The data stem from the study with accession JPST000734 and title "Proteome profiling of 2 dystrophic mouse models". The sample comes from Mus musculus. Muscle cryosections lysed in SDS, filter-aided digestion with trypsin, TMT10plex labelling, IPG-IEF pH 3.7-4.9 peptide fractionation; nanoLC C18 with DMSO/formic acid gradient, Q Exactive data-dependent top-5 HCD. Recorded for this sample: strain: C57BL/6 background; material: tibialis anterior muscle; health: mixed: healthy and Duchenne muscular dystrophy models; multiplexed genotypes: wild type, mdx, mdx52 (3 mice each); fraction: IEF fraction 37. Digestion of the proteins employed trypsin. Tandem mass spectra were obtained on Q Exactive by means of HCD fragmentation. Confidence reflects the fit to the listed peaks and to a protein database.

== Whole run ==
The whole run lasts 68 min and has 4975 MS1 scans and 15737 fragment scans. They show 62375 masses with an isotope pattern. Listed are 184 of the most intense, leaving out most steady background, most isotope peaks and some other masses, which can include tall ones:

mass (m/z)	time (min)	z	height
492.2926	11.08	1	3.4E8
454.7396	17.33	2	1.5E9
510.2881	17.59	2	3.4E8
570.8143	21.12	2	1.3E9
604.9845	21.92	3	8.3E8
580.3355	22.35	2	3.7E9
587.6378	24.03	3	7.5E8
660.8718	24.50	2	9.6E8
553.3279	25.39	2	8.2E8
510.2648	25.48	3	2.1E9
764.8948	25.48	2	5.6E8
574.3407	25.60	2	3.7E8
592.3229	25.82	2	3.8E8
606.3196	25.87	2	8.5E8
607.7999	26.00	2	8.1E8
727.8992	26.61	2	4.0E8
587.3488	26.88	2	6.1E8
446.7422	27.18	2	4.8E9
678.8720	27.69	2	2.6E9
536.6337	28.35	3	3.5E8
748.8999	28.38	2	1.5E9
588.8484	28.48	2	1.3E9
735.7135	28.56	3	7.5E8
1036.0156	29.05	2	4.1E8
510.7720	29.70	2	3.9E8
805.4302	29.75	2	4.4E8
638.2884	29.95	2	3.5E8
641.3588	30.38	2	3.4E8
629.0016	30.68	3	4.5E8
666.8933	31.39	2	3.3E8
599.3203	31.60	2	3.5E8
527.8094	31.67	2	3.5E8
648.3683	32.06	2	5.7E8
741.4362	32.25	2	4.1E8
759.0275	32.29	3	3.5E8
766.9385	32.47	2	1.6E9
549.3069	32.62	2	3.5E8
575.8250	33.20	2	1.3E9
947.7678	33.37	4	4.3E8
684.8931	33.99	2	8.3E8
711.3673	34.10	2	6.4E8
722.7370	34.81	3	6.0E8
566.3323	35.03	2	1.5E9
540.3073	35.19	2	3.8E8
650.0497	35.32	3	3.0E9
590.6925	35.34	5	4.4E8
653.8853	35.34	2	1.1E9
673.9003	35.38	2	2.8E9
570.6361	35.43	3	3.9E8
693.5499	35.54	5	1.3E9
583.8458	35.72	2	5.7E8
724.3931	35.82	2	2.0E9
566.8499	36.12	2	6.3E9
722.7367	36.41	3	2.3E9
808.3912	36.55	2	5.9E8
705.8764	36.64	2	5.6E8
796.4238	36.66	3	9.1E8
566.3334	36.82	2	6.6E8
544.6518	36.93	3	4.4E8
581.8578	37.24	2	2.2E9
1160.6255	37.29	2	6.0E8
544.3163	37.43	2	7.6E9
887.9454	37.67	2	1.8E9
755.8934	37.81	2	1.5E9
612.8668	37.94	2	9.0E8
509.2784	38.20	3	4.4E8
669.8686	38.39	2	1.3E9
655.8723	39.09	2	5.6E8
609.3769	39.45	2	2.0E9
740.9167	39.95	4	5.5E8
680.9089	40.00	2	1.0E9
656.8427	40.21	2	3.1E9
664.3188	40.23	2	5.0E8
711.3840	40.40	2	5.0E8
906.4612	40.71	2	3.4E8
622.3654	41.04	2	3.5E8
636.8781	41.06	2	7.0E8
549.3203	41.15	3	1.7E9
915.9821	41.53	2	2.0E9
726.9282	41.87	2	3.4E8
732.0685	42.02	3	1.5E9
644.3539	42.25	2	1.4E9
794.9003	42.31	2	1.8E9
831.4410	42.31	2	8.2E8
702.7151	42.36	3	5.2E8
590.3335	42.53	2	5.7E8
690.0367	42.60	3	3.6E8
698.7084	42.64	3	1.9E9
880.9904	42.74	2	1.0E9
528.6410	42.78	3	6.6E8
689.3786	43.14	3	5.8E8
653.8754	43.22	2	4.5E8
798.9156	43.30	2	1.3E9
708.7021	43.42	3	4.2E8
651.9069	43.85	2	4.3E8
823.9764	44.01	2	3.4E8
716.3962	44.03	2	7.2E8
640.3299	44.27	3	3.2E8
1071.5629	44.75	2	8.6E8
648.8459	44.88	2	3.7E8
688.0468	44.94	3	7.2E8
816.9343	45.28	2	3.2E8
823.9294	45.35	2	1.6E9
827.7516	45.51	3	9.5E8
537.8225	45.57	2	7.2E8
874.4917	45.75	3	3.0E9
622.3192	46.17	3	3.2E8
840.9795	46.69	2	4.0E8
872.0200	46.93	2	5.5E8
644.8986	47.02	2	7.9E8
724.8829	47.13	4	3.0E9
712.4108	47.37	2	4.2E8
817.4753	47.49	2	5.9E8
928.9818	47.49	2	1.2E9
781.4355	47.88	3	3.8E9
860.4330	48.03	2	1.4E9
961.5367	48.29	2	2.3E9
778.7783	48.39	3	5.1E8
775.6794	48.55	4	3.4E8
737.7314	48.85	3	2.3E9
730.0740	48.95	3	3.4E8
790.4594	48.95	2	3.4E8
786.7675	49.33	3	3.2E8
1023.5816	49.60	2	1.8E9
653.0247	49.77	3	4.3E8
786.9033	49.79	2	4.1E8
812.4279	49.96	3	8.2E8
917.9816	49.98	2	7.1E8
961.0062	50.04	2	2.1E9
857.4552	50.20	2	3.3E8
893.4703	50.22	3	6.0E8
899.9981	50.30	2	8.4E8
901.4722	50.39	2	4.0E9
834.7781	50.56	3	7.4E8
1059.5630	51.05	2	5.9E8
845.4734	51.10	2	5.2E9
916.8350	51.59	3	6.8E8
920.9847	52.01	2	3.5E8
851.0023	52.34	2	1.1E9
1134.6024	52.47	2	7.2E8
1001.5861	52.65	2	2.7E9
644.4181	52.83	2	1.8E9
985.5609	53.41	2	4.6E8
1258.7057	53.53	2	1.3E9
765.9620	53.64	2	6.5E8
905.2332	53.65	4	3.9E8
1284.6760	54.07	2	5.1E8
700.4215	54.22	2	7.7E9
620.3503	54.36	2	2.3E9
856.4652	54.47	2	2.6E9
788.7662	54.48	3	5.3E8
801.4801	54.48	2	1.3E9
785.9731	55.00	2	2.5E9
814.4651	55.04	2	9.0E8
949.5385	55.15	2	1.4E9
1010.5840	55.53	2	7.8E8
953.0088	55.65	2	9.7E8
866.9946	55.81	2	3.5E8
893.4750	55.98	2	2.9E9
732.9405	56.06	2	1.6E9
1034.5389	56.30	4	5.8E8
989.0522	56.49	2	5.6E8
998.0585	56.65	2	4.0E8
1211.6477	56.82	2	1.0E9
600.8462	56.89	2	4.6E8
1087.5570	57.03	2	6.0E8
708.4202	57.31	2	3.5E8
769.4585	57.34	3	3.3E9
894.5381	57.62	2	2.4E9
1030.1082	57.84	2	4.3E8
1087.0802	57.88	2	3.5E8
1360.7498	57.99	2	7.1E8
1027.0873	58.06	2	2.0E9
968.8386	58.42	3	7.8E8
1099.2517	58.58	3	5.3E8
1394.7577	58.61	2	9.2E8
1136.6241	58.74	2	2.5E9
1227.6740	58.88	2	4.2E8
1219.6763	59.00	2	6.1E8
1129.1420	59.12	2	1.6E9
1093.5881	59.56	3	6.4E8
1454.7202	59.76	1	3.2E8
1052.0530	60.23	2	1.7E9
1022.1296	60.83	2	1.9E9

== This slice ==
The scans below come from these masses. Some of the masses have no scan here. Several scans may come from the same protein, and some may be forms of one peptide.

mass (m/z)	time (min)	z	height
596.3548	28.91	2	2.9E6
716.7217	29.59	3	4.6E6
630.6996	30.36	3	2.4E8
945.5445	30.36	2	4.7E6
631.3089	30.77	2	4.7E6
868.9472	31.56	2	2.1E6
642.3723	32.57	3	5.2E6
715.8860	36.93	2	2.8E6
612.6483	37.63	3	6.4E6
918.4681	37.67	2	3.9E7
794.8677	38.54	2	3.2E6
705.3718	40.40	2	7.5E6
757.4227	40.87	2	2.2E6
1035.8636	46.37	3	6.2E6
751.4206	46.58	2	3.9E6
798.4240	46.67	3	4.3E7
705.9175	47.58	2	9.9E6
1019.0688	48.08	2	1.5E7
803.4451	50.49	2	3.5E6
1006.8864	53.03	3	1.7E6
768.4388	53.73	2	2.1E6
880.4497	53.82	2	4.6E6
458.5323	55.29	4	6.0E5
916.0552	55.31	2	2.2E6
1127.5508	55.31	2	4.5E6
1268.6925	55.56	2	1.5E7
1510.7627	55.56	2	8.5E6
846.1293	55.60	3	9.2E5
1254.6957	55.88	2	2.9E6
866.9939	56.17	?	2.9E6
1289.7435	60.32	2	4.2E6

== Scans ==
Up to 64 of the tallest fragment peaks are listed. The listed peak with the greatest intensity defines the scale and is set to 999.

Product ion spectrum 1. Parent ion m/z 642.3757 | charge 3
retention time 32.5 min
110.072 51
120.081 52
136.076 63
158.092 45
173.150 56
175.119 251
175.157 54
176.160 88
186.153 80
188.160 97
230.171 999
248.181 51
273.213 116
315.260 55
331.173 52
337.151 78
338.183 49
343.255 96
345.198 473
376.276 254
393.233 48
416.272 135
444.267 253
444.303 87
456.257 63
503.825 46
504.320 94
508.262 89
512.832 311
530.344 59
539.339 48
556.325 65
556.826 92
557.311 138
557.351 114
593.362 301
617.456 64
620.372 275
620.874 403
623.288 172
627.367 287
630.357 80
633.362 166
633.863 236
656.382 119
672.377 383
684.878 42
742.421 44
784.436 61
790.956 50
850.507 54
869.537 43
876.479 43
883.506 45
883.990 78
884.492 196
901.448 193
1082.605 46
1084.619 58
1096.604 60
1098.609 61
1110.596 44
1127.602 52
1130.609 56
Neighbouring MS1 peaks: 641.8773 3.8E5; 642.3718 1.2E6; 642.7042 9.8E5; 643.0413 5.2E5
Assigned peaks:
376.28  y1 +K[+229.1629]
512.83  y4(2+) +QYK[+229.1629]
627.37  y7(2+) +GGD
684.88  y8(2+) +D
790.96  y10(2+) +VI
345.20  b1 +[+229.1629]-D
444.27  b2 +V
557.35  b3 +I
672.38  b4 +D
901.45  b7 +GGD
504.32  y4-NH3(2+)
539.34  b3-H2O
416.27  a2
136.08  imm(Y)
230.17  cleaved tag
Ranked matches: {"[+229.1629]-DVIDGGDQYK[+229.1629]K[+229.1629]": "90%"}
Source protein: Mitochondrial ribonuclease P catalytic subunit (Prorp, Q8JZY4)

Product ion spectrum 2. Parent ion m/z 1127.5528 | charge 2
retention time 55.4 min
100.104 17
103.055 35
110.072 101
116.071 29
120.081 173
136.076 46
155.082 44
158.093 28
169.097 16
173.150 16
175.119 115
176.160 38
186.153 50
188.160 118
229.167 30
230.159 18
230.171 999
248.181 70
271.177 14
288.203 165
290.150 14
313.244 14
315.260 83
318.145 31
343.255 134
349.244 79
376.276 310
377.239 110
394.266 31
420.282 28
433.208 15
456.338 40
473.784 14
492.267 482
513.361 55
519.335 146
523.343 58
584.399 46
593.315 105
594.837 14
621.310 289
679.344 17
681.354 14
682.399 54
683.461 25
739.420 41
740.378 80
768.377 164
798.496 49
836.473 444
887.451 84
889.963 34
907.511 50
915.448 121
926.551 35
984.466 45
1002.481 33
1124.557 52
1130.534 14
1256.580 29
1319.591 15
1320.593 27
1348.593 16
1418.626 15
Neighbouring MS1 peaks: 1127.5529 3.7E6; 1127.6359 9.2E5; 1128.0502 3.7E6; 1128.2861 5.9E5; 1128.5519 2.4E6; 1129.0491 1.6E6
Assigned peaks:
376.28  y1 +K[+229.1629]
519.34  y2 +E[+14.0157]
682.40  y3 +Y
739.42  y4 +G
836.47  y5 +P
907.51  y6 +A
1124.56  y8 +GC[+57.0215]
377.24  b1 +[+229.1629]-F
492.27  b2 +D
621.31  b3 +E
768.38  b4 +F
915.45  b5 +F
1002.48  b6 +S
1130.53  b7 +Q
1418.63  b10 +GC[+57.0215]A
984.47  b6-H2O
349.24  a1
593.32  a3
740.38  a4
887.45  a5
155.08  internal-PG
169.10  internal-AP
318.15  internal-PGY
120.08  imm(F)
136.08  imm(Y)
230.17  cleaved tag
Ranked matches: {"[+229.1629]-FDEFFSQGC[+57.0215]APGYE[+14.0157]K[+229.1629]": "90%"}
Source protein: Serotransferrin (Tf, Q921I1)

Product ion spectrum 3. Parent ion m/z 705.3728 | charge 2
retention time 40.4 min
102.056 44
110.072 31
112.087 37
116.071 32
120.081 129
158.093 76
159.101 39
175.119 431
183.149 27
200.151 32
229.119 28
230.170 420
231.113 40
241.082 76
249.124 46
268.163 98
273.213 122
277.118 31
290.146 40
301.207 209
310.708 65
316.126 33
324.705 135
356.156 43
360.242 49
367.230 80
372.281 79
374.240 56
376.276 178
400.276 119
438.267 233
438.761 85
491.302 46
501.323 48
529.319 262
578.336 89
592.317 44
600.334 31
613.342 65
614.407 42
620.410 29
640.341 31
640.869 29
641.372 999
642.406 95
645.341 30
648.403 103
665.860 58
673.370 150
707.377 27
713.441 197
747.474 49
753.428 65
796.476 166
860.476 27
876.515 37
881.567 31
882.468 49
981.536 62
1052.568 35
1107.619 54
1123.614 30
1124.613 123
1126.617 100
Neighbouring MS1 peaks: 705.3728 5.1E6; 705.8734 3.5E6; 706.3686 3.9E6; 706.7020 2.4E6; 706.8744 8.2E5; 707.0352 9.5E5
Assigned peaks:
175.12  y1 +R
290.15  y2 +D
301.21  b1 +[+229.1629]-A
400.28  b2 +V
529.32  b3 +E
642.41  b4 +L
713.44  b5 +A
860.48  b6 +M[+15.9949]
158.09  y1-NH3
796.48  b6-CH4SO
273.21  a1
372.28  a2
501.32  a3
614.41  a4
673.37  precursor-CH4SO(2+)
102.06  imm(E)
112.09  imm(R-NH3)
230.17  cleaved tag
Ranked matches: {"[+229.1629]-AVELAM[+15.9949]IM[+15.9949]DR": "90%"}
Source protein: Cytoplasmic polyadenylation element-binding protein 2 (Cpeb2, Q812E0) (or a close relative)
Probable co-eluting peptide: [+229.1629]-HAPLVEFEEEESDK[+229.1629], 3+, precursor 706.36. Ions: y1 376.28, b2 438.27, y2 491.30, y3 578.34, b4 648.40, y4 707.38, b5 747.47, b6 876.52

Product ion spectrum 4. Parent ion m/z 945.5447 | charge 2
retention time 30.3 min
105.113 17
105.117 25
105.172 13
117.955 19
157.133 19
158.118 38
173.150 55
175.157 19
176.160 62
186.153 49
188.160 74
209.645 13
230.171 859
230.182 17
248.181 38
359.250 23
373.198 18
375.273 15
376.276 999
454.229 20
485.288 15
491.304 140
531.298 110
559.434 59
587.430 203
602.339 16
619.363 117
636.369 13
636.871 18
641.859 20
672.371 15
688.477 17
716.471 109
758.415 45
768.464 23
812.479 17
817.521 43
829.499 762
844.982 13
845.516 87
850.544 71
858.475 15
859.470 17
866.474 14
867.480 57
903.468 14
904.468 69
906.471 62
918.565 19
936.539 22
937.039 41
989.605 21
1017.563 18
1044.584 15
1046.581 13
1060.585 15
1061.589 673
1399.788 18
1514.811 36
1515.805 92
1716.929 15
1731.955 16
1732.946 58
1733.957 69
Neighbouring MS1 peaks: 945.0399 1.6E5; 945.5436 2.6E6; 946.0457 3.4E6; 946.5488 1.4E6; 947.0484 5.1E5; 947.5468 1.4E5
Assigned peaks:
376.28  y1 +K[+229.1629]
491.30  y2 +D
619.36  y3 +Q
829.50  y5 +PL
587.43  b1 +[+229.1629]-K[+229.1629]
716.47  b2 +E
845.52  b3 +E
1061.59  b5 +TD
531.30  b5(2+)
636.37  b7(2+) +PL
1399.79  b8 +Q
1514.81  b9 +D
359.25  y1-NH3
602.34  y3-NH3
812.48  y5-NH3
559.43  a1
688.48  a2
817.52  a3
936.54  precursor-H2O(2+)
937.04  precursor-NH3(2+)
454.23  internal-DPLQ
230.17  cleaved tag
636.87  b7(2+) M+1
Ranked matches: {"[+229.1629]-K[+229.1629]EETDPLQDK[+229.1629]": "99%"}
Source protein: Protein FAM210A (Fam210a, Q8BGY7)

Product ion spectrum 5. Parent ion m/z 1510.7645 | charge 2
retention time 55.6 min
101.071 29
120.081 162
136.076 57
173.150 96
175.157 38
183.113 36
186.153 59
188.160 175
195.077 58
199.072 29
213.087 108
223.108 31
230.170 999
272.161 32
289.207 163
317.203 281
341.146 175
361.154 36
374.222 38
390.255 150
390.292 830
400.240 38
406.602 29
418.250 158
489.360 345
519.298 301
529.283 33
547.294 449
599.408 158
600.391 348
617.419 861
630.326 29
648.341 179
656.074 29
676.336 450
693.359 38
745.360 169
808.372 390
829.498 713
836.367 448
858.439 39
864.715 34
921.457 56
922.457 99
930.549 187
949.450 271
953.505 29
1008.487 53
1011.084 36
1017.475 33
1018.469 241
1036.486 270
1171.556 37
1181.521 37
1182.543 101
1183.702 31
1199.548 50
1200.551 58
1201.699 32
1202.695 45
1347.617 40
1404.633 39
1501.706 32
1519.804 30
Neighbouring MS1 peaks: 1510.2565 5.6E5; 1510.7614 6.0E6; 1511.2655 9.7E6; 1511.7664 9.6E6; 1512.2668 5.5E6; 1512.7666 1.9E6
Assigned peaks: -
Ranked matches: unidentified

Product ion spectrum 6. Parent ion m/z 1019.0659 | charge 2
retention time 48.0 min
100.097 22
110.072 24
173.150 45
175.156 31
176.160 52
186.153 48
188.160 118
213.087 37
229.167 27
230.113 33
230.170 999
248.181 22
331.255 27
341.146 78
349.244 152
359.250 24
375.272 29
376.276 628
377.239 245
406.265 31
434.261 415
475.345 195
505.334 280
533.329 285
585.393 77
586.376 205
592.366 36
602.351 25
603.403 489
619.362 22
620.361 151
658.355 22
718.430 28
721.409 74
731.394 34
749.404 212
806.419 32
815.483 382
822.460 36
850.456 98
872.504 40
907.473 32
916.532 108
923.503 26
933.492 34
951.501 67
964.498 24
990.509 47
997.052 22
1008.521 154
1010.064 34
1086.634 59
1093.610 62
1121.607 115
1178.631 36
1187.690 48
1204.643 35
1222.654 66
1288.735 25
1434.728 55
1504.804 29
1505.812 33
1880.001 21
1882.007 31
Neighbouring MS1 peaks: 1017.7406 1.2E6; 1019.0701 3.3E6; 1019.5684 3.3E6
Assigned peaks:
376.28  y1 +K[+229.1629]
475.35  y2 +V
603.40  y3 +Q
718.43  y4 +D
815.48  y5 +P
916.53  y6 +T
1086.63  y8 +GL
1187.69  y9 +T
1288.74  y10 +T
1504.80  y12 +SE
377.24  b1 +[+229.1629]-F
434.26  b2 +G
533.33  b3 +V
620.36  b4 +S
749.40  b5 +E
850.46  b6 +T
951.50  b7 +T
1008.52  b8 +G
1121.61  b9 +L
1222.65  b10 +T
1434.73  b12 +PD
359.25  y1-NH3
585.39  y3-H2O
586.38  y3-NH3
602.35  b4-H2O
731.39  b5-H2O
933.49  b7-H2O
990.51  b8-H2O
1204.64  b10-H2O
349.24  a1
406.27  a2
505.33  a3
592.37  a4
721.41  a5
822.46  a6
923.50  a7
1093.61  a9
1010.06  precursor-H2O(2+)
213.09  internal-PD
341.15  internal-PDQ
230.17  cleaved tag
1505.81  y12 M+1
Ranked matches: {"[+229.1629]-FGVSETTGLTPDQVK[+229.1629]": "99%"}
Source protein: Sarcoplasmic/endoplasmic reticulum calcium ATPase 1 (Atp2a1, Q8R429)

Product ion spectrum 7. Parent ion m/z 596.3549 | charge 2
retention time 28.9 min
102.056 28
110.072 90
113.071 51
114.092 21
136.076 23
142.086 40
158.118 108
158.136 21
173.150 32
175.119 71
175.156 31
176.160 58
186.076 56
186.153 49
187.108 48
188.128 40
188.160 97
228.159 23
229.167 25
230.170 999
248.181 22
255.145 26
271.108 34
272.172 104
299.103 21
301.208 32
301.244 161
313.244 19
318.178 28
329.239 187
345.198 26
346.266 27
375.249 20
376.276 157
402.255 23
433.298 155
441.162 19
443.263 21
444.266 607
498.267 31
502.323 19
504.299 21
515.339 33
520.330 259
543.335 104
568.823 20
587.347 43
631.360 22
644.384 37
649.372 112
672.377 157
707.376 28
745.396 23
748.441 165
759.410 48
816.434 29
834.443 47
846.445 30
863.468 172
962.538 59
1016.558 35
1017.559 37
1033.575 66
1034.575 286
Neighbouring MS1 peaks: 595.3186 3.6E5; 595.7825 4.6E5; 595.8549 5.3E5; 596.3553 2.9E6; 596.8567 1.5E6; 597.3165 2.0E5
Assigned peaks:
376.28  y1 +K[+229.1629]
433.30  y2 +G
520.33  y3 +S
649.37  y4 +E
748.44  y5 +V
863.47  y6 +D
329.24  b1 +[+229.1629]-V
444.27  b2 +D
543.34  b3 +V
672.38  b4 +E
759.41  b5 +S
816.43  b6 +G
502.32  y3-H2O
631.36  y4-H2O
846.45  y6-NH3
301.24  a1
515.34  a3
644.38  a4
587.35  precursor-H2O(2+)
102.06  imm(E)
230.17  cleaved tag
Ranked matches: {"[+229.1629]-VDVESGK[+229.1629]": "99%"}
Source protein: Phosphatidylinositol 3,4,5-trisphosphate 5-phosphatase 1 (Inpp5d, Q9ES52)

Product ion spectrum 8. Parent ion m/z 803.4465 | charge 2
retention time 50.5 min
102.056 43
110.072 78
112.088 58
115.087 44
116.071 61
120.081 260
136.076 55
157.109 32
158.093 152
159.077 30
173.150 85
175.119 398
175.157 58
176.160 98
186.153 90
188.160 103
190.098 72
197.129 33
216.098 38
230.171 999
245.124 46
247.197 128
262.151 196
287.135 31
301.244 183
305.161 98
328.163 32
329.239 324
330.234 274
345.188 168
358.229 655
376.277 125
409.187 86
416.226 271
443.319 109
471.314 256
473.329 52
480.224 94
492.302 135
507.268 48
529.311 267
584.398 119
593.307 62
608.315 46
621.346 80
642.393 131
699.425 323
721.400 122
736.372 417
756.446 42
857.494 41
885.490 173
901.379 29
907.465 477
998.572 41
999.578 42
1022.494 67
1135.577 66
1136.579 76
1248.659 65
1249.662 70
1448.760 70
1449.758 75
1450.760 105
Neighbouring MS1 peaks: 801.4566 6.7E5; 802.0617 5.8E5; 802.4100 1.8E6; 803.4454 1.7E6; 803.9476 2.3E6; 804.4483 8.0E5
Assigned peaks:
175.12  y1 +R
507.27  y5
608.32  y6 +T
721.40  y7 +L
907.47  y9 +GE
1022.49  y10 +N[+0.9840]
1135.58  y11 +L
1248.66  y12 +I
358.23  b1 +[+229.1629]-Q
471.31  b2 +I
584.40  b3 +L
699.43  b4 +N[+0.9840]
756.45  b5 +G
885.49  b6 +E
998.57  b7 +L
157.11  y1-H2O
158.09  y1-NH3
305.16  y2-NH3
330.23  a1
443.32  a2
857.49  a6
159.08  internal-TG
216.10  internal-TGG
287.14  internal-TGGA
102.06  imm(E)
112.09  imm(R-NH3)
120.08  imm(F)
230.17  cleaved tag
999.58  b7 M+1
1136.58  y11 M+1
1249.66  y12 M+1
Ranked matches: {"[+229.1629]-QILN[+0.9840]GELTGGAFR": "99%"}
Source protein: Oxysterol-binding protein-related protein 6 (Osbpl6, Q8BXR9)

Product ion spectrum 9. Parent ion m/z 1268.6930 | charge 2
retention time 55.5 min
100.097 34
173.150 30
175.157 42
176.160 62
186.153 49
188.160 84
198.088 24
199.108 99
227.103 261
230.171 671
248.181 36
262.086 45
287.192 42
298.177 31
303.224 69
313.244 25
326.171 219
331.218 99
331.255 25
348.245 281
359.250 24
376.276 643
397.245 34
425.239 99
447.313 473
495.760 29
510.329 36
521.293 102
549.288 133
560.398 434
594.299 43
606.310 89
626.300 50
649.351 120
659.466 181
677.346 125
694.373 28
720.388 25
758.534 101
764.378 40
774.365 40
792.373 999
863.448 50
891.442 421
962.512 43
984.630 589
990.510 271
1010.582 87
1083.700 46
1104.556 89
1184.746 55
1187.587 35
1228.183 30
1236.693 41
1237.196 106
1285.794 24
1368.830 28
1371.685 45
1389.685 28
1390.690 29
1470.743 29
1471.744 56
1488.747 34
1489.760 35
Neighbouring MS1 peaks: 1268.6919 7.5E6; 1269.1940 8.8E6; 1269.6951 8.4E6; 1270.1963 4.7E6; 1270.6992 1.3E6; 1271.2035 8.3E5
Assigned peaks:
376.28  y1 +K[+229.1629]
447.31  y2 +A
560.40  y3 +L
659.47  y4 +V
758.53  y5 +V
984.63  y7 +PE
1083.70  y8 +V
1184.75  y9 +T
1285.79  y10 +T
331.22  b1 +[+229.1629]-T
549.29  b2 +W[+31.9898]
606.31  b3 +G
677.35  b4 +A
792.37  b5 +D
891.44  b6 +V
990.51  b7 +V
1104.56  b8 +N
359.25  y1-NH3
1368.83  y11-CH4SO
774.37  b5-H2O
1187.59  b9-CH4SO
1389.69  b11-CH4SO
1488.75  b12-CH4SO
303.22  a1
521.29  a2
649.35  a4
764.38  a5
863.45  a6
962.51  a7
1236.69  precursor-CH4SO(2+)
199.11  internal-PE-CO
227.10  internal-PE
262.09  internal-NM[+15.9949]
298.18  internal-TVP
326.17  internal-VPE
425.24  internal-VPEV
230.17  cleaved tag
1237.20  precursor-CH4SO(2+) M+1
1390.69  b11-CH4SO M+1
1489.76  b12-CH4SO M+1
Ranked matches: {"[+229.1629]-TW[+31.9898]GADVVNM[+15.9949]TTVPEVVLAK[+229.1629]": "90%"}
Source protein: S-methyl-5'-thioadenosine phosphorylase (Mtap, Q9CQ65)

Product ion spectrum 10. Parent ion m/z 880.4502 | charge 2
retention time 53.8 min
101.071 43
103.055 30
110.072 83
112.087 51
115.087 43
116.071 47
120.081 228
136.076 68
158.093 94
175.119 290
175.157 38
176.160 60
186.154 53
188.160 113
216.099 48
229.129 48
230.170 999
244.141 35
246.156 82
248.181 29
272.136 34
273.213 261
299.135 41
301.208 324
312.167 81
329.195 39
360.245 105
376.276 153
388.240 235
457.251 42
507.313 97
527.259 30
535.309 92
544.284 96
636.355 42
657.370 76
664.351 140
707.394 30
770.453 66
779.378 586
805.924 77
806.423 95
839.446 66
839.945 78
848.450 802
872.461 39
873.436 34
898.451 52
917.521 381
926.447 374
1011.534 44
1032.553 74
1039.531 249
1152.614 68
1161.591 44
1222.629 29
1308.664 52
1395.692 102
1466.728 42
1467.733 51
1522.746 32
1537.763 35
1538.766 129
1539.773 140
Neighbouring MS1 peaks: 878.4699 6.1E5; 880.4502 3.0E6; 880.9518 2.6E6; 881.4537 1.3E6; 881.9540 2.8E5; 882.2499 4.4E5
Assigned peaks:
175.12  y1 +R
246.16  y2 +A
301.21  b1 +[+229.1629]-A
388.24  b2 +S
535.31  b3 +F
664.35  b4 +E
779.38  b5 +D
926.45  b6 +F
1039.53  b7 +I
1152.61  b8 +I
158.09  y1-NH3
229.13  y2-NH3
329.20  y3-CH4SO
457.25  y4-CH4SO
544.28  y5-CH4SO
657.37  y6-CH4SO
770.45  y7-CH4SO
917.52  y8-CH4SO
1032.55  y9-CH4SO
1161.59  y10-CH4SO
1308.66  y11-CH4SO
1395.69  y12-CH4SO
273.21  a1
360.25  a2
507.31  a3
636.36  a4
898.45  a6
1011.53  a7
848.45  precursor-CH4SO(2+)
216.10  internal-SQ
101.07  imm(Q)
112.09  imm(R-NH3)
120.08  imm(F)
230.17  cleaved tag
Ranked matches: {"[+229.1629]-ASFEDFIISQM[+15.9949]AR": "99%"}
Source protein: Mitochondrial ribonuclease P catalytic subunit (Prorp, Q8JZY4)

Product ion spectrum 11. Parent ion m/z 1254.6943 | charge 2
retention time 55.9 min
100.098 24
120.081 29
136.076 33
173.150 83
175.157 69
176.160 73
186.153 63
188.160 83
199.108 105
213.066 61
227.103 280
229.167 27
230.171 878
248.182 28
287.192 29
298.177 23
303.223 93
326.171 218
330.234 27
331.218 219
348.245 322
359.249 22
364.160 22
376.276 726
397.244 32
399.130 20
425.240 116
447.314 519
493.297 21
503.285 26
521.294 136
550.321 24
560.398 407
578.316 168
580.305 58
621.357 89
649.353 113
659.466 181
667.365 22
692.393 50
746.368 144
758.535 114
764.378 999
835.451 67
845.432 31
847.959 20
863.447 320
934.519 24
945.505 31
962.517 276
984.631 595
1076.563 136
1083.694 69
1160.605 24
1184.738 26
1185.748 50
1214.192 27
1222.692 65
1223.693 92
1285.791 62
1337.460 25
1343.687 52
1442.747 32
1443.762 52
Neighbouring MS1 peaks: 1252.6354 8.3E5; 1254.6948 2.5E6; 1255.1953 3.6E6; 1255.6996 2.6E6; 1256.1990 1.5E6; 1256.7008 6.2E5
Against scan 9, this peptide measures about 28.00 Da lighter. Recurring here: that scan's y2, y3, y4, y5, y7, y8, y9 and y10. Shifted by that mass: scan 9's b2 to 521.29, b3 to 578.32, b4 to 649.35, b5 to 764.38, b6 to 863.45.
Assigned peaks:
376.28  y1 +K[+229.1629]
447.31  y2 +A
560.40  y3 +L
659.47  y4 +V
758.54  y5 +V
984.63  y7 +PE
1083.69  y8 +V
1184.74  y9 +T
1285.79  y10 +T
331.22  b1 +[+229.1629]-T
521.29  b2 +W[+3.9949]
578.32  b3 +G
649.35  b4 +A
764.38  b5 +D
863.45  b6 +V
962.52  b7 +V
1076.56  b8 +N
359.25  y1-NH3
503.29  b2-H2O
746.37  b5-H2O
845.43  b6-H2O
303.22  a1
493.30  a2
550.32  a3
621.36  a4
835.45  a6
934.52  a7
1222.69  precursor-CH4SO(2+)
199.11  internal-PE-CO
227.10  internal-PE
298.18  internal-TVP
326.17  internal-VPE
425.24  internal-VPEV
230.17  cleaved tag
Ranked matches: {"[+229.1629]-TW[+3.9949]GADVVNM[+15.9949]TTVPEVVLAK[+229.1629]": "90%"}
Source protein: S-methyl-5'-thioadenosine phosphorylase (Mtap, Q9CQ65)

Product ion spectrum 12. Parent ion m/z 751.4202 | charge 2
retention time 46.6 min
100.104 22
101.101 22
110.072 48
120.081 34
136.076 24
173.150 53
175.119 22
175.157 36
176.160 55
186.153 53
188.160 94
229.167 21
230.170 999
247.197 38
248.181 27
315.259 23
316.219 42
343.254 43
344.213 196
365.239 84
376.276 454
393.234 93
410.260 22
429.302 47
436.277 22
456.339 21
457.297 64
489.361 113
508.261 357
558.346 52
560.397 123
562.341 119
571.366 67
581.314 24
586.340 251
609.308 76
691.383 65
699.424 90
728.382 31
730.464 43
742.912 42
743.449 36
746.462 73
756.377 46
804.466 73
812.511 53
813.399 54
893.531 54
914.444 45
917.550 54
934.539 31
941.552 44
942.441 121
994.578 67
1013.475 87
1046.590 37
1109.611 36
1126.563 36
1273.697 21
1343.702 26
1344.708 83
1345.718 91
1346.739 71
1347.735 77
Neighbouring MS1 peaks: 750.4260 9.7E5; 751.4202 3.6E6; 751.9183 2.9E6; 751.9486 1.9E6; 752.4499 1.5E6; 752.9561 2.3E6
Assigned peaks:
376.28  y1 +K[+229.1629]
489.36  y2 +L
560.40  y3 +A
746.46  y5 +GE
893.53  y6 +F
994.58  y7 +T
1109.61  y8 +N[+0.9840]
393.23  b1 +[+229.1629]-Y
508.26  b2 +N[+0.9840]
609.31  b3 +T
756.38  b4 +F
813.40  b5 +G
942.44  b6 +E
1013.48  b7 +A
1126.56  b8 +L
365.24  a1
581.31  a3
728.38  a4
914.44  a6
742.91  precursor-NH3(2+)
120.08  imm(F)
136.08  imm(Y)
230.17  cleaved tag
Ranked matches: {"[+229.1629]-YN[+0.9840]TFGEALK[+229.1629]": "99%"}
Source protein: Carbonic anhydrase 3 (Ca3, P16015)

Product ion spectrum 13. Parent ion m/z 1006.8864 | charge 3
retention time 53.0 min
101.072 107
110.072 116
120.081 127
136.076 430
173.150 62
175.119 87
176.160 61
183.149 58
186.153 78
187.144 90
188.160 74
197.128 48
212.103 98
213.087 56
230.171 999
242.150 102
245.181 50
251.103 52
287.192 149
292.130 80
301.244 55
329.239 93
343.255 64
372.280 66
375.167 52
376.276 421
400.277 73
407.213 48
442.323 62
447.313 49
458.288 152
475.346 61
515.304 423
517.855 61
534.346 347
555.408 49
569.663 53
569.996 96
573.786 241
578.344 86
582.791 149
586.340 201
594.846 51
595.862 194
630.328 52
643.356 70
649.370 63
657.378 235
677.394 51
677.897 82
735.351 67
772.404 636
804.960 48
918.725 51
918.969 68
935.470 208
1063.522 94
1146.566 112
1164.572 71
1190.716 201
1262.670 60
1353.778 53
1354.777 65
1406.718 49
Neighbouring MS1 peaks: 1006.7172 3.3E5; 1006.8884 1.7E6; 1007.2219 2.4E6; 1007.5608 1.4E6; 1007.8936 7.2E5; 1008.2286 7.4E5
Assigned peaks:
376.28  y1 +K[+229.1629]
534.35  y3 +GT
649.37  y4 +D
1190.72  y7 +PSK[+229.1629]
595.86  y7(2+)
1353.78  y8 +Y
677.39  y8(2+)
287.19  b1 +[+229.1629]-G
400.28  b2 +I
515.30  b3 +D
586.34  b4 +A
657.38  b5 +A
772.40  b6 +D
935.47  b7 +Y
1063.52  b8 +Q
1164.57  b9 +T
1146.57  b9-H2O
1262.67  b19-H2O(2+)
372.28  a2
242.15  internal-IQ
292.13  internal-YQ
101.07  imm(Q)
120.08  imm(F)
136.08  imm(Y)
230.17  cleaved tag
677.90  y8(2+) M+1
1354.78  y8 M+1
Ranked matches: {"[+229.1629]-GIDAADYQTIQIFYPSK[+229.1629]DGTK[+229.1629]": "99%"}
Source protein: Prolyl endopeptidase (Prep, Q9QUR6)

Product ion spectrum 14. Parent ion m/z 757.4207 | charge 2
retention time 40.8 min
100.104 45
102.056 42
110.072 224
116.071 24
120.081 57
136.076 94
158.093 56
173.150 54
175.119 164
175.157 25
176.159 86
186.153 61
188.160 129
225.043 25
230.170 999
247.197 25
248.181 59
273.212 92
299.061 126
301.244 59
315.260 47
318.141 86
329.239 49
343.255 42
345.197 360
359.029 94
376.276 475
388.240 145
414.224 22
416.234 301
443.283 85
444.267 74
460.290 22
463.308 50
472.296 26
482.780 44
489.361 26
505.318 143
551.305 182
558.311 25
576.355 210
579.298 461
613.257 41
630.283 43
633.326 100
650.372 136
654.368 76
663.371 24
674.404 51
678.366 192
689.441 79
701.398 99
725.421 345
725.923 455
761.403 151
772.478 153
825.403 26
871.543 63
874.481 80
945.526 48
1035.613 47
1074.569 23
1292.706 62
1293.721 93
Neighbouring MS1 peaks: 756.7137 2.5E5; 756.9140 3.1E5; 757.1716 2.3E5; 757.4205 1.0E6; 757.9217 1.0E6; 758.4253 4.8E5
Assigned peaks:
376.28  y1 +K[+229.1629]
505.32  y2 +E
576.36  y3 +A
689.44  y4 +I
345.20  b1 +[+229.1629]-D
416.23  b2 +A
579.30  b3 +Y
678.37  b4 +V
825.40  b5 +M[+15.9949]
772.48  y5-CH4SO
871.54  y6-CH4SO
761.40  b5-CH4SO
945.53  b7-CH4SO
1074.57  b8-CH4SO
388.24  a2
551.31  a3
650.37  a4
725.42  precursor-CH4SO(2+)
102.06  imm(E)
136.08  imm(Y)
230.17  cleaved tag
725.92  precursor-CH4SO(2+) M+1
Ranked matches: {"[+229.1629]-DAYVM[+15.9949]IAEK[+229.1629]": "99%"}
Source protein: Phosphatidylinositol 3,4,5-trisphosphate-dependent Rac exchanger 1 protein (Prex1, Q69ZK0)

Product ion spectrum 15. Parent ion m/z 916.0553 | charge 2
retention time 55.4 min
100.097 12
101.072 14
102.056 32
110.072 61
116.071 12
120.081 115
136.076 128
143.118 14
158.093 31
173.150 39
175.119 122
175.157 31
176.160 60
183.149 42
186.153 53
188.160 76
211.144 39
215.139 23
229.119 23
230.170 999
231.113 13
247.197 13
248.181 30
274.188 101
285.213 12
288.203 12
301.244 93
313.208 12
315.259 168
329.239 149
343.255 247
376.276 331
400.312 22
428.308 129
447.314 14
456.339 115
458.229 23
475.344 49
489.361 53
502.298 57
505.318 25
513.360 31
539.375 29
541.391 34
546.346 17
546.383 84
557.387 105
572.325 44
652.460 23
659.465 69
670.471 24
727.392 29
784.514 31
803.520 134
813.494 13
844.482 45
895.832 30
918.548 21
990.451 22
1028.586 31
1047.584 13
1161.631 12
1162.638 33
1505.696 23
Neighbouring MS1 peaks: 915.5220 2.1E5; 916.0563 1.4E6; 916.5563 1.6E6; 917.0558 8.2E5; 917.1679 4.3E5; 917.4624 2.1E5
Assigned peaks:
376.28  y1 +K[+229.1629]
489.36  y2 +L
546.38  y3 +G
659.47  y4 +L
803.52  y6 +GS
918.55  y7 +D
1047.58  y8 +E
1161.63  y9 +N
343.26  b1 +[+229.1629]-I
456.34  b2 +L
557.39  b3 +T
670.47  b4 +I
784.51  b5 +N
1028.59  b7 +ED
539.38  b3-H2O
652.46  b4-H2O
315.26  a1
102.06  imm(E)
230.17  cleaved tag
Ranked matches: {"[+229.1629]-ILTINEDGSLGLK[+229.1629]": "99%"}
Source protein: Zinc finger protein 148 (Znf148, Q61624)

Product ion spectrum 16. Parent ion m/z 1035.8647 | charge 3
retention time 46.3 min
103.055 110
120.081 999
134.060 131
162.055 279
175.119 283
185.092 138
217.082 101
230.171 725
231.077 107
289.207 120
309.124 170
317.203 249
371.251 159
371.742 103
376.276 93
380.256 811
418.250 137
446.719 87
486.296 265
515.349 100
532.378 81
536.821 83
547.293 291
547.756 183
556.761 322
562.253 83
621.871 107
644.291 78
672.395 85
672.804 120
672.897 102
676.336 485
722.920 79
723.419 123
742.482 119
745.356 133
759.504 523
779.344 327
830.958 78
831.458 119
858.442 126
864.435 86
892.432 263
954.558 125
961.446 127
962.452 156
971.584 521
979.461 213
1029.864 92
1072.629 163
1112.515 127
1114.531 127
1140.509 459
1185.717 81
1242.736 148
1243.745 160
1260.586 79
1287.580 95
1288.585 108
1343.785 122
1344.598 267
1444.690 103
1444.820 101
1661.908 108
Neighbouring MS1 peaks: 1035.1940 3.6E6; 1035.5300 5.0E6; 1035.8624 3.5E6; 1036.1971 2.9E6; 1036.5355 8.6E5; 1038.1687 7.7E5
Assigned peaks:
175.12  y1 +R
532.38  y2 +K[+229.1629]
759.50  y4 +QV
380.26  y4(2+)
971.58  y6 +PD
486.30  y6(2+)
1072.63  y7 +T
536.82  y7(2+)
1185.72  y8 +L
1242.74  y9 +G
621.87  y9(2+)
1343.79  y10 +T
672.40  y10(2+)
1444.82  y11 +T
722.92  y11(2+)
830.96  y13(2+) +SE
317.20  b1 +[+229.1629]-S
418.25  b2 +T
547.29  b3 +E
676.34  b4 +E
779.34  b5 +C
892.43  b6 +L
979.46  b7 +S
515.35  y2-NH3
742.48  y4-NH3
371.74  y4-NH3(2+)
954.56  y6-NH3
961.45  b7-H2O
289.21  a1
864.44  a6
1029.86  precursor-H2O(3+)
217.08  internal-SE
120.08  imm(F)
230.17  cleaved tag
672.90  y10(2+) M+1
723.42  y11(2+) M+1
831.46  y13(2+) M+1
1243.75  y9 M+1
Ranked matches: {"[+229.1629]-STEECLSYFGVSETTGLTPDQVK[+229.1629]R": "99%"}
Source protein: Sarcoplasmic/endoplasmic reticulum calcium ATPase 1 (Atp2a1, Q8R429)

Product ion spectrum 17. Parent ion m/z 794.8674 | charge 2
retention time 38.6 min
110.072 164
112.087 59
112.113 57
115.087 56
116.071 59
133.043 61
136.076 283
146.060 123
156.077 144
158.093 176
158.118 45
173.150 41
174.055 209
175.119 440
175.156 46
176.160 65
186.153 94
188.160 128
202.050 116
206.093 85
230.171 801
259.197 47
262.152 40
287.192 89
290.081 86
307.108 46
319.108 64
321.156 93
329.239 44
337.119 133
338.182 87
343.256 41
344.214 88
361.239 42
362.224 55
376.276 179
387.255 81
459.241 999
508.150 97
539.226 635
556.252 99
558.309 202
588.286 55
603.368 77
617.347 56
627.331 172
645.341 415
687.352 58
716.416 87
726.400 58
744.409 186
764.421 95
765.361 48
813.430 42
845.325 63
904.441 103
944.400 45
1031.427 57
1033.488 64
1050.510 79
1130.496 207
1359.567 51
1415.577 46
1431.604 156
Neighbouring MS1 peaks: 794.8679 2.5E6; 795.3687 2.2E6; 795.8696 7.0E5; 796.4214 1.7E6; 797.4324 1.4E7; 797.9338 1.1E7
Assigned peaks:
175.12  y1 +R
338.18  y2 +Y
556.25  y3 +W[+31.9898]
845.33  y5 +C[+57.0215]E
944.40  y6 +V
1031.43  y7 +S
1130.50  y8 +V
287.19  b1 +[+229.1629]-G
344.21  b2 +G
459.24  b3 +D
558.31  b4 +V
645.34  b5 +S
744.41  b6 +V
904.44  b7 +C[+57.0215]
1033.49  b8 +E
158.09  y1-NH3
321.16  y2-NH3
539.23  y3-NH3
627.33  b5-H2O
726.40  b6-H2O
259.20  a1
617.35  a5
716.42  a6
290.08  internal-C[+57.0215]E
508.15  internal-C[+57.0215]EW[+31.9898]
112.09  imm(R-NH3)
133.04  imm(C(cam))
136.08  imm(Y)
230.17  cleaved tag
Ranked matches: {"[+229.1629]-GGDVSVC[+57.0215]EW[+31.9898]YR": "90%"}
Source protein: Cytochrome c oxidase subunit 6B1 (Cox6b1, P56391)

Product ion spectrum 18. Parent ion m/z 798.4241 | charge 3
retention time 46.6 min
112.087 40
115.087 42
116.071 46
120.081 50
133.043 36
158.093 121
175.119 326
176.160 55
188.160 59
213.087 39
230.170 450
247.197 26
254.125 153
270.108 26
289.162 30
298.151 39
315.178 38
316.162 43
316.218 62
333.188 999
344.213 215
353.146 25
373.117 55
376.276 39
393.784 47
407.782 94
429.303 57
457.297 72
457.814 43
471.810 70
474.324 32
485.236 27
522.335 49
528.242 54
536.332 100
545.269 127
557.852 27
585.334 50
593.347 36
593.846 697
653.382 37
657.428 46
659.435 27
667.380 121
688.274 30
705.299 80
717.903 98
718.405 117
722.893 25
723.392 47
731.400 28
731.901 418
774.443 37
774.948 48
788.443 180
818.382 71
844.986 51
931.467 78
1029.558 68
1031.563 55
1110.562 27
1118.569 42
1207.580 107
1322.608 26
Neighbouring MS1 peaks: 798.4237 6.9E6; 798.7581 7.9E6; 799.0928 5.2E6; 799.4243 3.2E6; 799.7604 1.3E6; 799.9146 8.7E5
Assigned peaks:
175.12  y1 +R
333.19  y3 +GT
545.27  y5 +PD
705.30  y6 +C[+57.0215]
818.38  y7 +L
931.47  y8 +L
1207.58  y10 +FE
1322.61  y11 +D
344.21  b1 +[+229.1629]-N
457.30  b2 +L
407.78  b3(2+) +K[+229.1629]
471.81  b4(2+) +Q
536.33  b5(2+) +E
593.85  b6(2+) +D
667.38  b7(2+) +F
731.90  b8(2+) +E
788.44  b9(2+) +L
844.99  b10(2+) +L
158.09  y1-NH3
315.18  y3-H2O
316.16  y3-NH3
528.24  y5-NH3
688.27  y6-NH3
585.33  b6-NH3(2+)
722.89  b8-H2O(2+)
723.39  b8-NH3(2+)
316.22  a1
429.30  a2
213.09  internal-PD
270.11  internal-PDG
373.12  internal-C[+57.0215]PD
112.09  imm(R-NH3)
120.08  imm(F)
133.04  imm(C(cam))
230.17  cleaved tag
Ranked matches: {"[+229.1629]-NLK[+229.1629]QEDFELLC[+57.0215]PDGTR": "99%"}
Source protein: Serotransferrin (Tf, Q921I1)

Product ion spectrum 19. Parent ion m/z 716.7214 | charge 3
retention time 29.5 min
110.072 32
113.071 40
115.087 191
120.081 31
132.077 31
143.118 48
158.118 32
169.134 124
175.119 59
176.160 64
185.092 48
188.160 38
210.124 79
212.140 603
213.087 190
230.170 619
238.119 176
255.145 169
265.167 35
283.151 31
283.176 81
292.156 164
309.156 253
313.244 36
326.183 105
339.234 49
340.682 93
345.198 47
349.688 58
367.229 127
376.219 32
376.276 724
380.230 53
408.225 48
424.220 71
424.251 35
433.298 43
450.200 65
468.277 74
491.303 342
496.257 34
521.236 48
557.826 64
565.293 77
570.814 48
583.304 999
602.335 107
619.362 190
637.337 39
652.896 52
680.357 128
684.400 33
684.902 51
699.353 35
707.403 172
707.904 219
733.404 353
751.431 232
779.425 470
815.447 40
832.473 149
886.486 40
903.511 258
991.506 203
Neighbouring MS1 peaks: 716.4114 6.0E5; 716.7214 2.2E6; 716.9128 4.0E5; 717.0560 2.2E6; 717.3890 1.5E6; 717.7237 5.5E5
Assigned peaks:
376.28  y1 +K[+229.1629]
491.30  y2 +D
619.36  y3 +Q
733.40  y4 +N
832.47  y5 +V
903.51  y6 +A
367.23  b1 +[+229.1629]-H
468.28  b2 +T
583.30  b3 +D
292.16  b3(2+)
680.36  b4 +P
340.68  b4(2+)
779.43  b5 +V
991.51  b7 +PD
496.26  b7(2+)
602.34  y3-NH3
815.45  y5-NH3
408.23  y5-NH3(2+)
886.49  y6-NH3
565.29  b3-H2O
283.15  b3-H2O(2+)
339.23  a1
751.43  a5
185.09  internal-DP-CO
213.09  internal-DP
110.07  imm(H)
230.17  cleaved tag
Ranked matches: {"[+229.1629]-HTDPVPDPRAVNQDK[+229.1629] at M+1": "80%", "[+229.1629]-HTDPVPDPRAVN[+0.9840]QDK[+229.1629]": "10%"}
Source protein: Sarcoplasmic/endoplasmic reticulum calcium ATPase 1 (Atp2a1, Q8R429) (or a close relative)

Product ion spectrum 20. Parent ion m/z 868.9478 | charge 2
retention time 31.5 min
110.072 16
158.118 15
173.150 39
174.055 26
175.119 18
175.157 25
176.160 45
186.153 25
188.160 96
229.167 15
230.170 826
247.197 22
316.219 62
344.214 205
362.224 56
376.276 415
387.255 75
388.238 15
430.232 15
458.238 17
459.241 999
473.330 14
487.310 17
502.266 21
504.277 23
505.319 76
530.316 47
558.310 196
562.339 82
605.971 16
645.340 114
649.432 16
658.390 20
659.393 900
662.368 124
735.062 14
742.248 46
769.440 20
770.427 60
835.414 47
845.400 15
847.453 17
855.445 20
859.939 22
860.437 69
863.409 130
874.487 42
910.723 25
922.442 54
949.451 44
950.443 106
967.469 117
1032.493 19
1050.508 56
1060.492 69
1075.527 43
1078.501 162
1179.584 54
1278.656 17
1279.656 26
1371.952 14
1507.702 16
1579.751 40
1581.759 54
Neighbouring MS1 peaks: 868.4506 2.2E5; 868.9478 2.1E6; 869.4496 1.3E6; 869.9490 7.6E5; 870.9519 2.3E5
Assigned peaks:
376.28  y1 +K[+229.1629]
505.32  y2 +E
562.34  y3 +G
659.39  y4 +P
874.49  y6 +SQ
1179.58  y8 +SW[+31.9898]
1278.66  y9 +V
344.21  b1 +[+229.1629]-N
459.24  b2 +D
558.31  b3 +V
645.34  b4 +S
863.41  b5 +W[+31.9898]
950.44  b6 +S
1078.50  b7 +Q
487.31  y2-H2O
769.44  y5-H2O
770.43  y5-NH3
1075.53  y7-NH3
845.40  b5-H2O
1060.49  b7-H2O
316.22  a1
530.32  a3
835.41  a5
922.44  a6
1050.51  a7
859.94  precursor-H2O(2+)
860.44  precursor-NH3(2+)
230.17  cleaved tag
1279.66  y9 M+1
Ranked matches: {"[+229.1629]-NDVSW[+31.9898]SQPGEK[+229.1629]": "90%"}
Source protein: Phosphatidylinositol-binding clathrin assembly protein (Picalm, Q7M6Y3)

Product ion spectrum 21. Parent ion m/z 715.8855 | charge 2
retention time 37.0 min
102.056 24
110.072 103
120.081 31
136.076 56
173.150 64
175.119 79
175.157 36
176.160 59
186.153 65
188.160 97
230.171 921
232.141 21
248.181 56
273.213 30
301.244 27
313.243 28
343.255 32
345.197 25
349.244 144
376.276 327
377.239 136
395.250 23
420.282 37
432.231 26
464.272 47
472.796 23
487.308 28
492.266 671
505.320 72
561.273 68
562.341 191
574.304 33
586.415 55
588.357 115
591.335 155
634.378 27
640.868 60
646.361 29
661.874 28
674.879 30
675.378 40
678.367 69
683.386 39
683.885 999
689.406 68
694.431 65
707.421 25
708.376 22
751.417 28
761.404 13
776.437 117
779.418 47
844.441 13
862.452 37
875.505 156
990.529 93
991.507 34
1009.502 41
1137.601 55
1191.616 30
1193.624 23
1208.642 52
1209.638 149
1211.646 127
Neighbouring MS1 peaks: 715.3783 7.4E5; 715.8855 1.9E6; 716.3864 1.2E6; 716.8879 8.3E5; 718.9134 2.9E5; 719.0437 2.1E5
Assigned peaks:
376.28  y1 +K[+229.1629]
505.32  y2 +E
377.24  b1 +[+229.1629]-F
492.27  b2 +D
591.34  b3 +V
678.37  b4 +S
779.42  b5 +T
487.31  y2-H2O
588.36  y3-CH4SO
689.41  y4-CH4SO
776.44  y5-CH4SO
875.51  y6-CH4SO
990.53  y7-CH4SO
761.40  b5-H2O
862.45  b6-CH4SO
349.24  a1
464.27  a2
751.42  a5
683.89  precursor-CH4SO(2+)
102.06  imm(E)
120.08  imm(F)
230.17  cleaved tag
Ranked matches: {"[+229.1629]-FDVSTM[+15.9949]EK[+229.1629]": "99%"}
Source protein: Transforming growth factor beta-2 proprotein (Tgfb2, P27090)

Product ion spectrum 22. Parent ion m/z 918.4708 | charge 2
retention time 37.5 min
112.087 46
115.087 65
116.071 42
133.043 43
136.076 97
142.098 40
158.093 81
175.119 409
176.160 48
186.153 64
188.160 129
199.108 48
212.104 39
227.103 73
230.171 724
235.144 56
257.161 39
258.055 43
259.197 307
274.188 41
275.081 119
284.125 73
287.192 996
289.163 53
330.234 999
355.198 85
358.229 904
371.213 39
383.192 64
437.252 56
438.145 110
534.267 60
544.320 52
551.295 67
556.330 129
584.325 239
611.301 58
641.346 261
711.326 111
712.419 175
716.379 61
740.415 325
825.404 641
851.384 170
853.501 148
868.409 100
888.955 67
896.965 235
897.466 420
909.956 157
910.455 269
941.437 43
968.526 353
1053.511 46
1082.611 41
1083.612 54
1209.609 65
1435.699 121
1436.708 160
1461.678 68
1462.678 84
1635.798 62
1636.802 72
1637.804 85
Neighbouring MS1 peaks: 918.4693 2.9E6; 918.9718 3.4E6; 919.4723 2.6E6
Assigned peaks:
175.12  y1 +R
274.19  y2 +V
437.25  y3 +Y
551.30  y4 +N
711.33  y5 +C[+57.0215]
868.41  y6 +R[+0.9840]
287.19  b1 +[+229.1629]-G
358.23  b2 +A
584.33  b4 +PE
641.35  b5 +G
740.42  b6 +V
853.50  b7 +I
968.53  b8 +D
158.09  y1-NH3
257.16  y2-NH3
534.27  y4-NH3
851.38  y6-NH3
1461.68  y12-NH3
259.20  a1
330.23  a2
556.33  a4
712.42  a6
909.96  precursor-NH3(2+)
199.11  internal-PE-CO
227.10  internal-PE
275.08  internal-C[+57.0215]N
284.13  internal-PEG
383.19  internal-PEGV
438.15  internal-C[+57.0215]NY
611.30  internal-PEGVID
112.09  imm(R-NH3)
133.04  imm(C(cam))
136.08  imm(Y)
230.17  cleaved tag
910.46  precursor-NH3(2+) M+1
1462.68  y12-NH3 M+1
Ranked matches: {"[+229.1629]-GAPEGVIDR[+0.9840]C[+57.0215]NYVR": "90%"}
Source protein: Sarcoplasmic/endoplasmic reticulum calcium ATPase 1 (Atp2a1, Q8R429)

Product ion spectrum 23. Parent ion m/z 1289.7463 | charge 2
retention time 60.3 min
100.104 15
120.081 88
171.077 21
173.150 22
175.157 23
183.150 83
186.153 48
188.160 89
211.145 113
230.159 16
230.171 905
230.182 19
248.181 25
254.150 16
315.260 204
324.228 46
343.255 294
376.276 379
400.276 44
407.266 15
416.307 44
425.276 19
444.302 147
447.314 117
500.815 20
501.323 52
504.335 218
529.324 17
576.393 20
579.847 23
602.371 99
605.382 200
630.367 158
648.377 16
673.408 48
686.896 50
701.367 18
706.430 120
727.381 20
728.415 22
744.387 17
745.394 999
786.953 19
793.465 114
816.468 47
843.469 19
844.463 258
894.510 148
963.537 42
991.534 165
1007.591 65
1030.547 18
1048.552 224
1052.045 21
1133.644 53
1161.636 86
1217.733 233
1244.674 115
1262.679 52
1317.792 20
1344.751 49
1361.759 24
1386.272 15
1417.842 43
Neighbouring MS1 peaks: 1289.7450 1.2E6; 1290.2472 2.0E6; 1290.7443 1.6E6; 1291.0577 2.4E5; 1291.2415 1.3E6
Assigned peaks:
376.28  y1 +K[+229.1629]
447.31  y2 +A
504.34  y3 +G
605.38  y4 +T
706.43  y5 +T
793.47  y6 +S
894.51  y7 +T
1007.59  y8 +I
1217.73  y10 +PL
1417.84  y12 +TV
343.26  b1 +[+229.1629]-L
444.30  b2 +T
501.32  b3 +G
630.37  b4 +E
745.39  b5 +D
844.46  b6 +V
991.53  b7 +F
1048.55  b8 +G
1161.64  b9 +I
1262.68  b10 +T
1361.76  b11 +V
727.38  b5-H2O
1030.55  b8-H2O
1244.67  b10-H2O
315.26  a1
416.31  a2
602.37  a4
816.47  a6
963.54  a7
1133.64  a9
183.15  internal-PL-CO
211.15  internal-PL
324.23  internal-PLI
425.28  internal-PLIT
120.08  imm(F)
230.17  cleaved tag
Ranked matches: {"[+229.1629]-LTGEDVFGITVPLITSTTGAK[+229.1629]": "99%"}
Source protein: Tyrosine--tRNA ligase, mitochondrial (Yars2, Q8BYL4)

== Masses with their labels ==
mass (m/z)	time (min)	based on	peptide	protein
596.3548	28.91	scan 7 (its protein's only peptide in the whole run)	[+229.1629]-VDVESGK[+229.1629]	Inpp5d (rests on one peptide)
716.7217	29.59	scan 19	[+229.1629]-HTDPVPDPRAVNQDK[+229.1629] at M+1 (uncertain)	Atp2a1 (or a close relative)
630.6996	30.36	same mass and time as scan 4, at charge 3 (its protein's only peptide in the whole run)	[+229.1629]-K[+229.1629]EETDPLQDK[+229.1629]	Fam210a (rests on one peptide)
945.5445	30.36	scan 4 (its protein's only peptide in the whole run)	[+229.1629]-K[+229.1629]EETDPLQDK[+229.1629]	Fam210a (rests on one peptide)
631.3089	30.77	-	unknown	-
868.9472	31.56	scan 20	[+229.1629]-NDVSW[+31.9898]SQPGEK[+229.1629]	Picalm
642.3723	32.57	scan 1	[+229.1629]-DVIDGGDQYK[+229.1629]K[+229.1629]	Prorp
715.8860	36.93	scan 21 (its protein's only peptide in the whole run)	[+229.1629]-FDVSTM[+15.9949]EK[+229.1629]	Tgfb2 (rests on one peptide)
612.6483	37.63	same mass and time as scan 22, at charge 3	[+229.1629]-GAPEGVIDR[+0.9840]C[+57.0215]NYVR	Atp2a1
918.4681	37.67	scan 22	[+229.1629]-GAPEGVIDR[+0.9840]C[+57.0215]NYVR	Atp2a1
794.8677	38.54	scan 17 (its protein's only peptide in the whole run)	[+229.1629]-GGDVSVC[+57.0215]EW[+31.9898]YR	Cox6b1 (rests on one peptide)
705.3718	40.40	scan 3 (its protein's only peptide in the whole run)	[+229.1629]-AVELAM[+15.9949]IM[+15.9949]DR	Cpeb2 (or a close relative) (rests on one peptide)
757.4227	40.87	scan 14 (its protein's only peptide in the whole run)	[+229.1629]-DAYVM[+15.9949]IAEK[+229.1629]	Prex1 (rests on one peptide)
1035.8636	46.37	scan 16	[+229.1629]-STEECLSYFGVSETTGLTPDQVK[+229.1629]R	Atp2a1
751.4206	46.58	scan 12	[+229.1629]-YN[+0.9840]TFGEALK[+229.1629]	Ca3
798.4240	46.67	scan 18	[+229.1629]-NLK[+229.1629]QEDFELLC[+57.0215]PDGTR	Tf
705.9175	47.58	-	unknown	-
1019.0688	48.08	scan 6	[+229.1629]-FGVSETTGLTPDQVK[+229.1629]	Atp2a1
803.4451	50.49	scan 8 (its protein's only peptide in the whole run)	[+229.1629]-QILN[+0.9840]GELTGGAFR	Osbpl6 (rests on one peptide)
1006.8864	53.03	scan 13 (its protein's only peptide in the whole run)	[+229.1629]-GIDAADYQTIQIFYPSK[+229.1629]DGTK[+229.1629]	Prep (rests on one peptide)
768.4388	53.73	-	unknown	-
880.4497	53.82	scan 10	[+229.1629]-ASFEDFIISQM[+15.9949]AR	Prorp
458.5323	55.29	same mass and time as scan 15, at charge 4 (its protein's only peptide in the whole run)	[+229.1629]-ILTINEDGSLGLK[+229.1629]	Znf148 (rests on one peptide)
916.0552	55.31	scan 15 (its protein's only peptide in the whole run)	[+229.1629]-ILTINEDGSLGLK[+229.1629]	Znf148 (rests on one peptide)
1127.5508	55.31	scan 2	[+229.1629]-FDEFFSQGC[+57.0215]APGYE[+14.0157]K[+229.1629]	Tf
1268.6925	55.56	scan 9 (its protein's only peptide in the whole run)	[+229.1629]-TW[+31.9898]GADVVNM[+15.9949]TTVPEVVLAK[+229.1629]	Mtap (rests on one peptide)
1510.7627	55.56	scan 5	unknown	-
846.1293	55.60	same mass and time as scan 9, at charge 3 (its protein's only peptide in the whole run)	[+229.1629]-TW[+31.9898]GADVVNM[+15.9949]TTVPEVVLAK[+229.1629]	Mtap (rests on one peptide)
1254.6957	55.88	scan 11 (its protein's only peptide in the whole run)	[+229.1629]-TW[+3.9949]GADVVNM[+15.9949]TTVPEVVLAK[+229.1629]	Mtap (rests on one peptide)
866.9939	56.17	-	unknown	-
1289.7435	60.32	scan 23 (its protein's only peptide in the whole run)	[+229.1629]-LTGEDVFGITVPLITSTTGAK[+229.1629]	Yars2 (rests on one peptide)

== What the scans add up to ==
- Scans 1 and 10: 2 peptides of Mitochondrial ribonuclease P catalytic subunit (Prorp, Q8JZY4). These scans cover residues 135-147 and 372-382 of its 584 residues.
- Scans 2 and 18: 2 peptides of Serotransferrin (Tf, Q921I1). These scans cover residues 498-512 and 573-588 of its 697 residues.
- Scans 6, 16, 19 and 22: 4 peptides of Sarcoplasmic/endoplasmic reticulum calcium ATPase 1 (Atp2a1, Q8R429). These scans cover residues 8-31, 190-204 and 516-529 of its 994 residues. 1 of the peptides could also come from a close relative.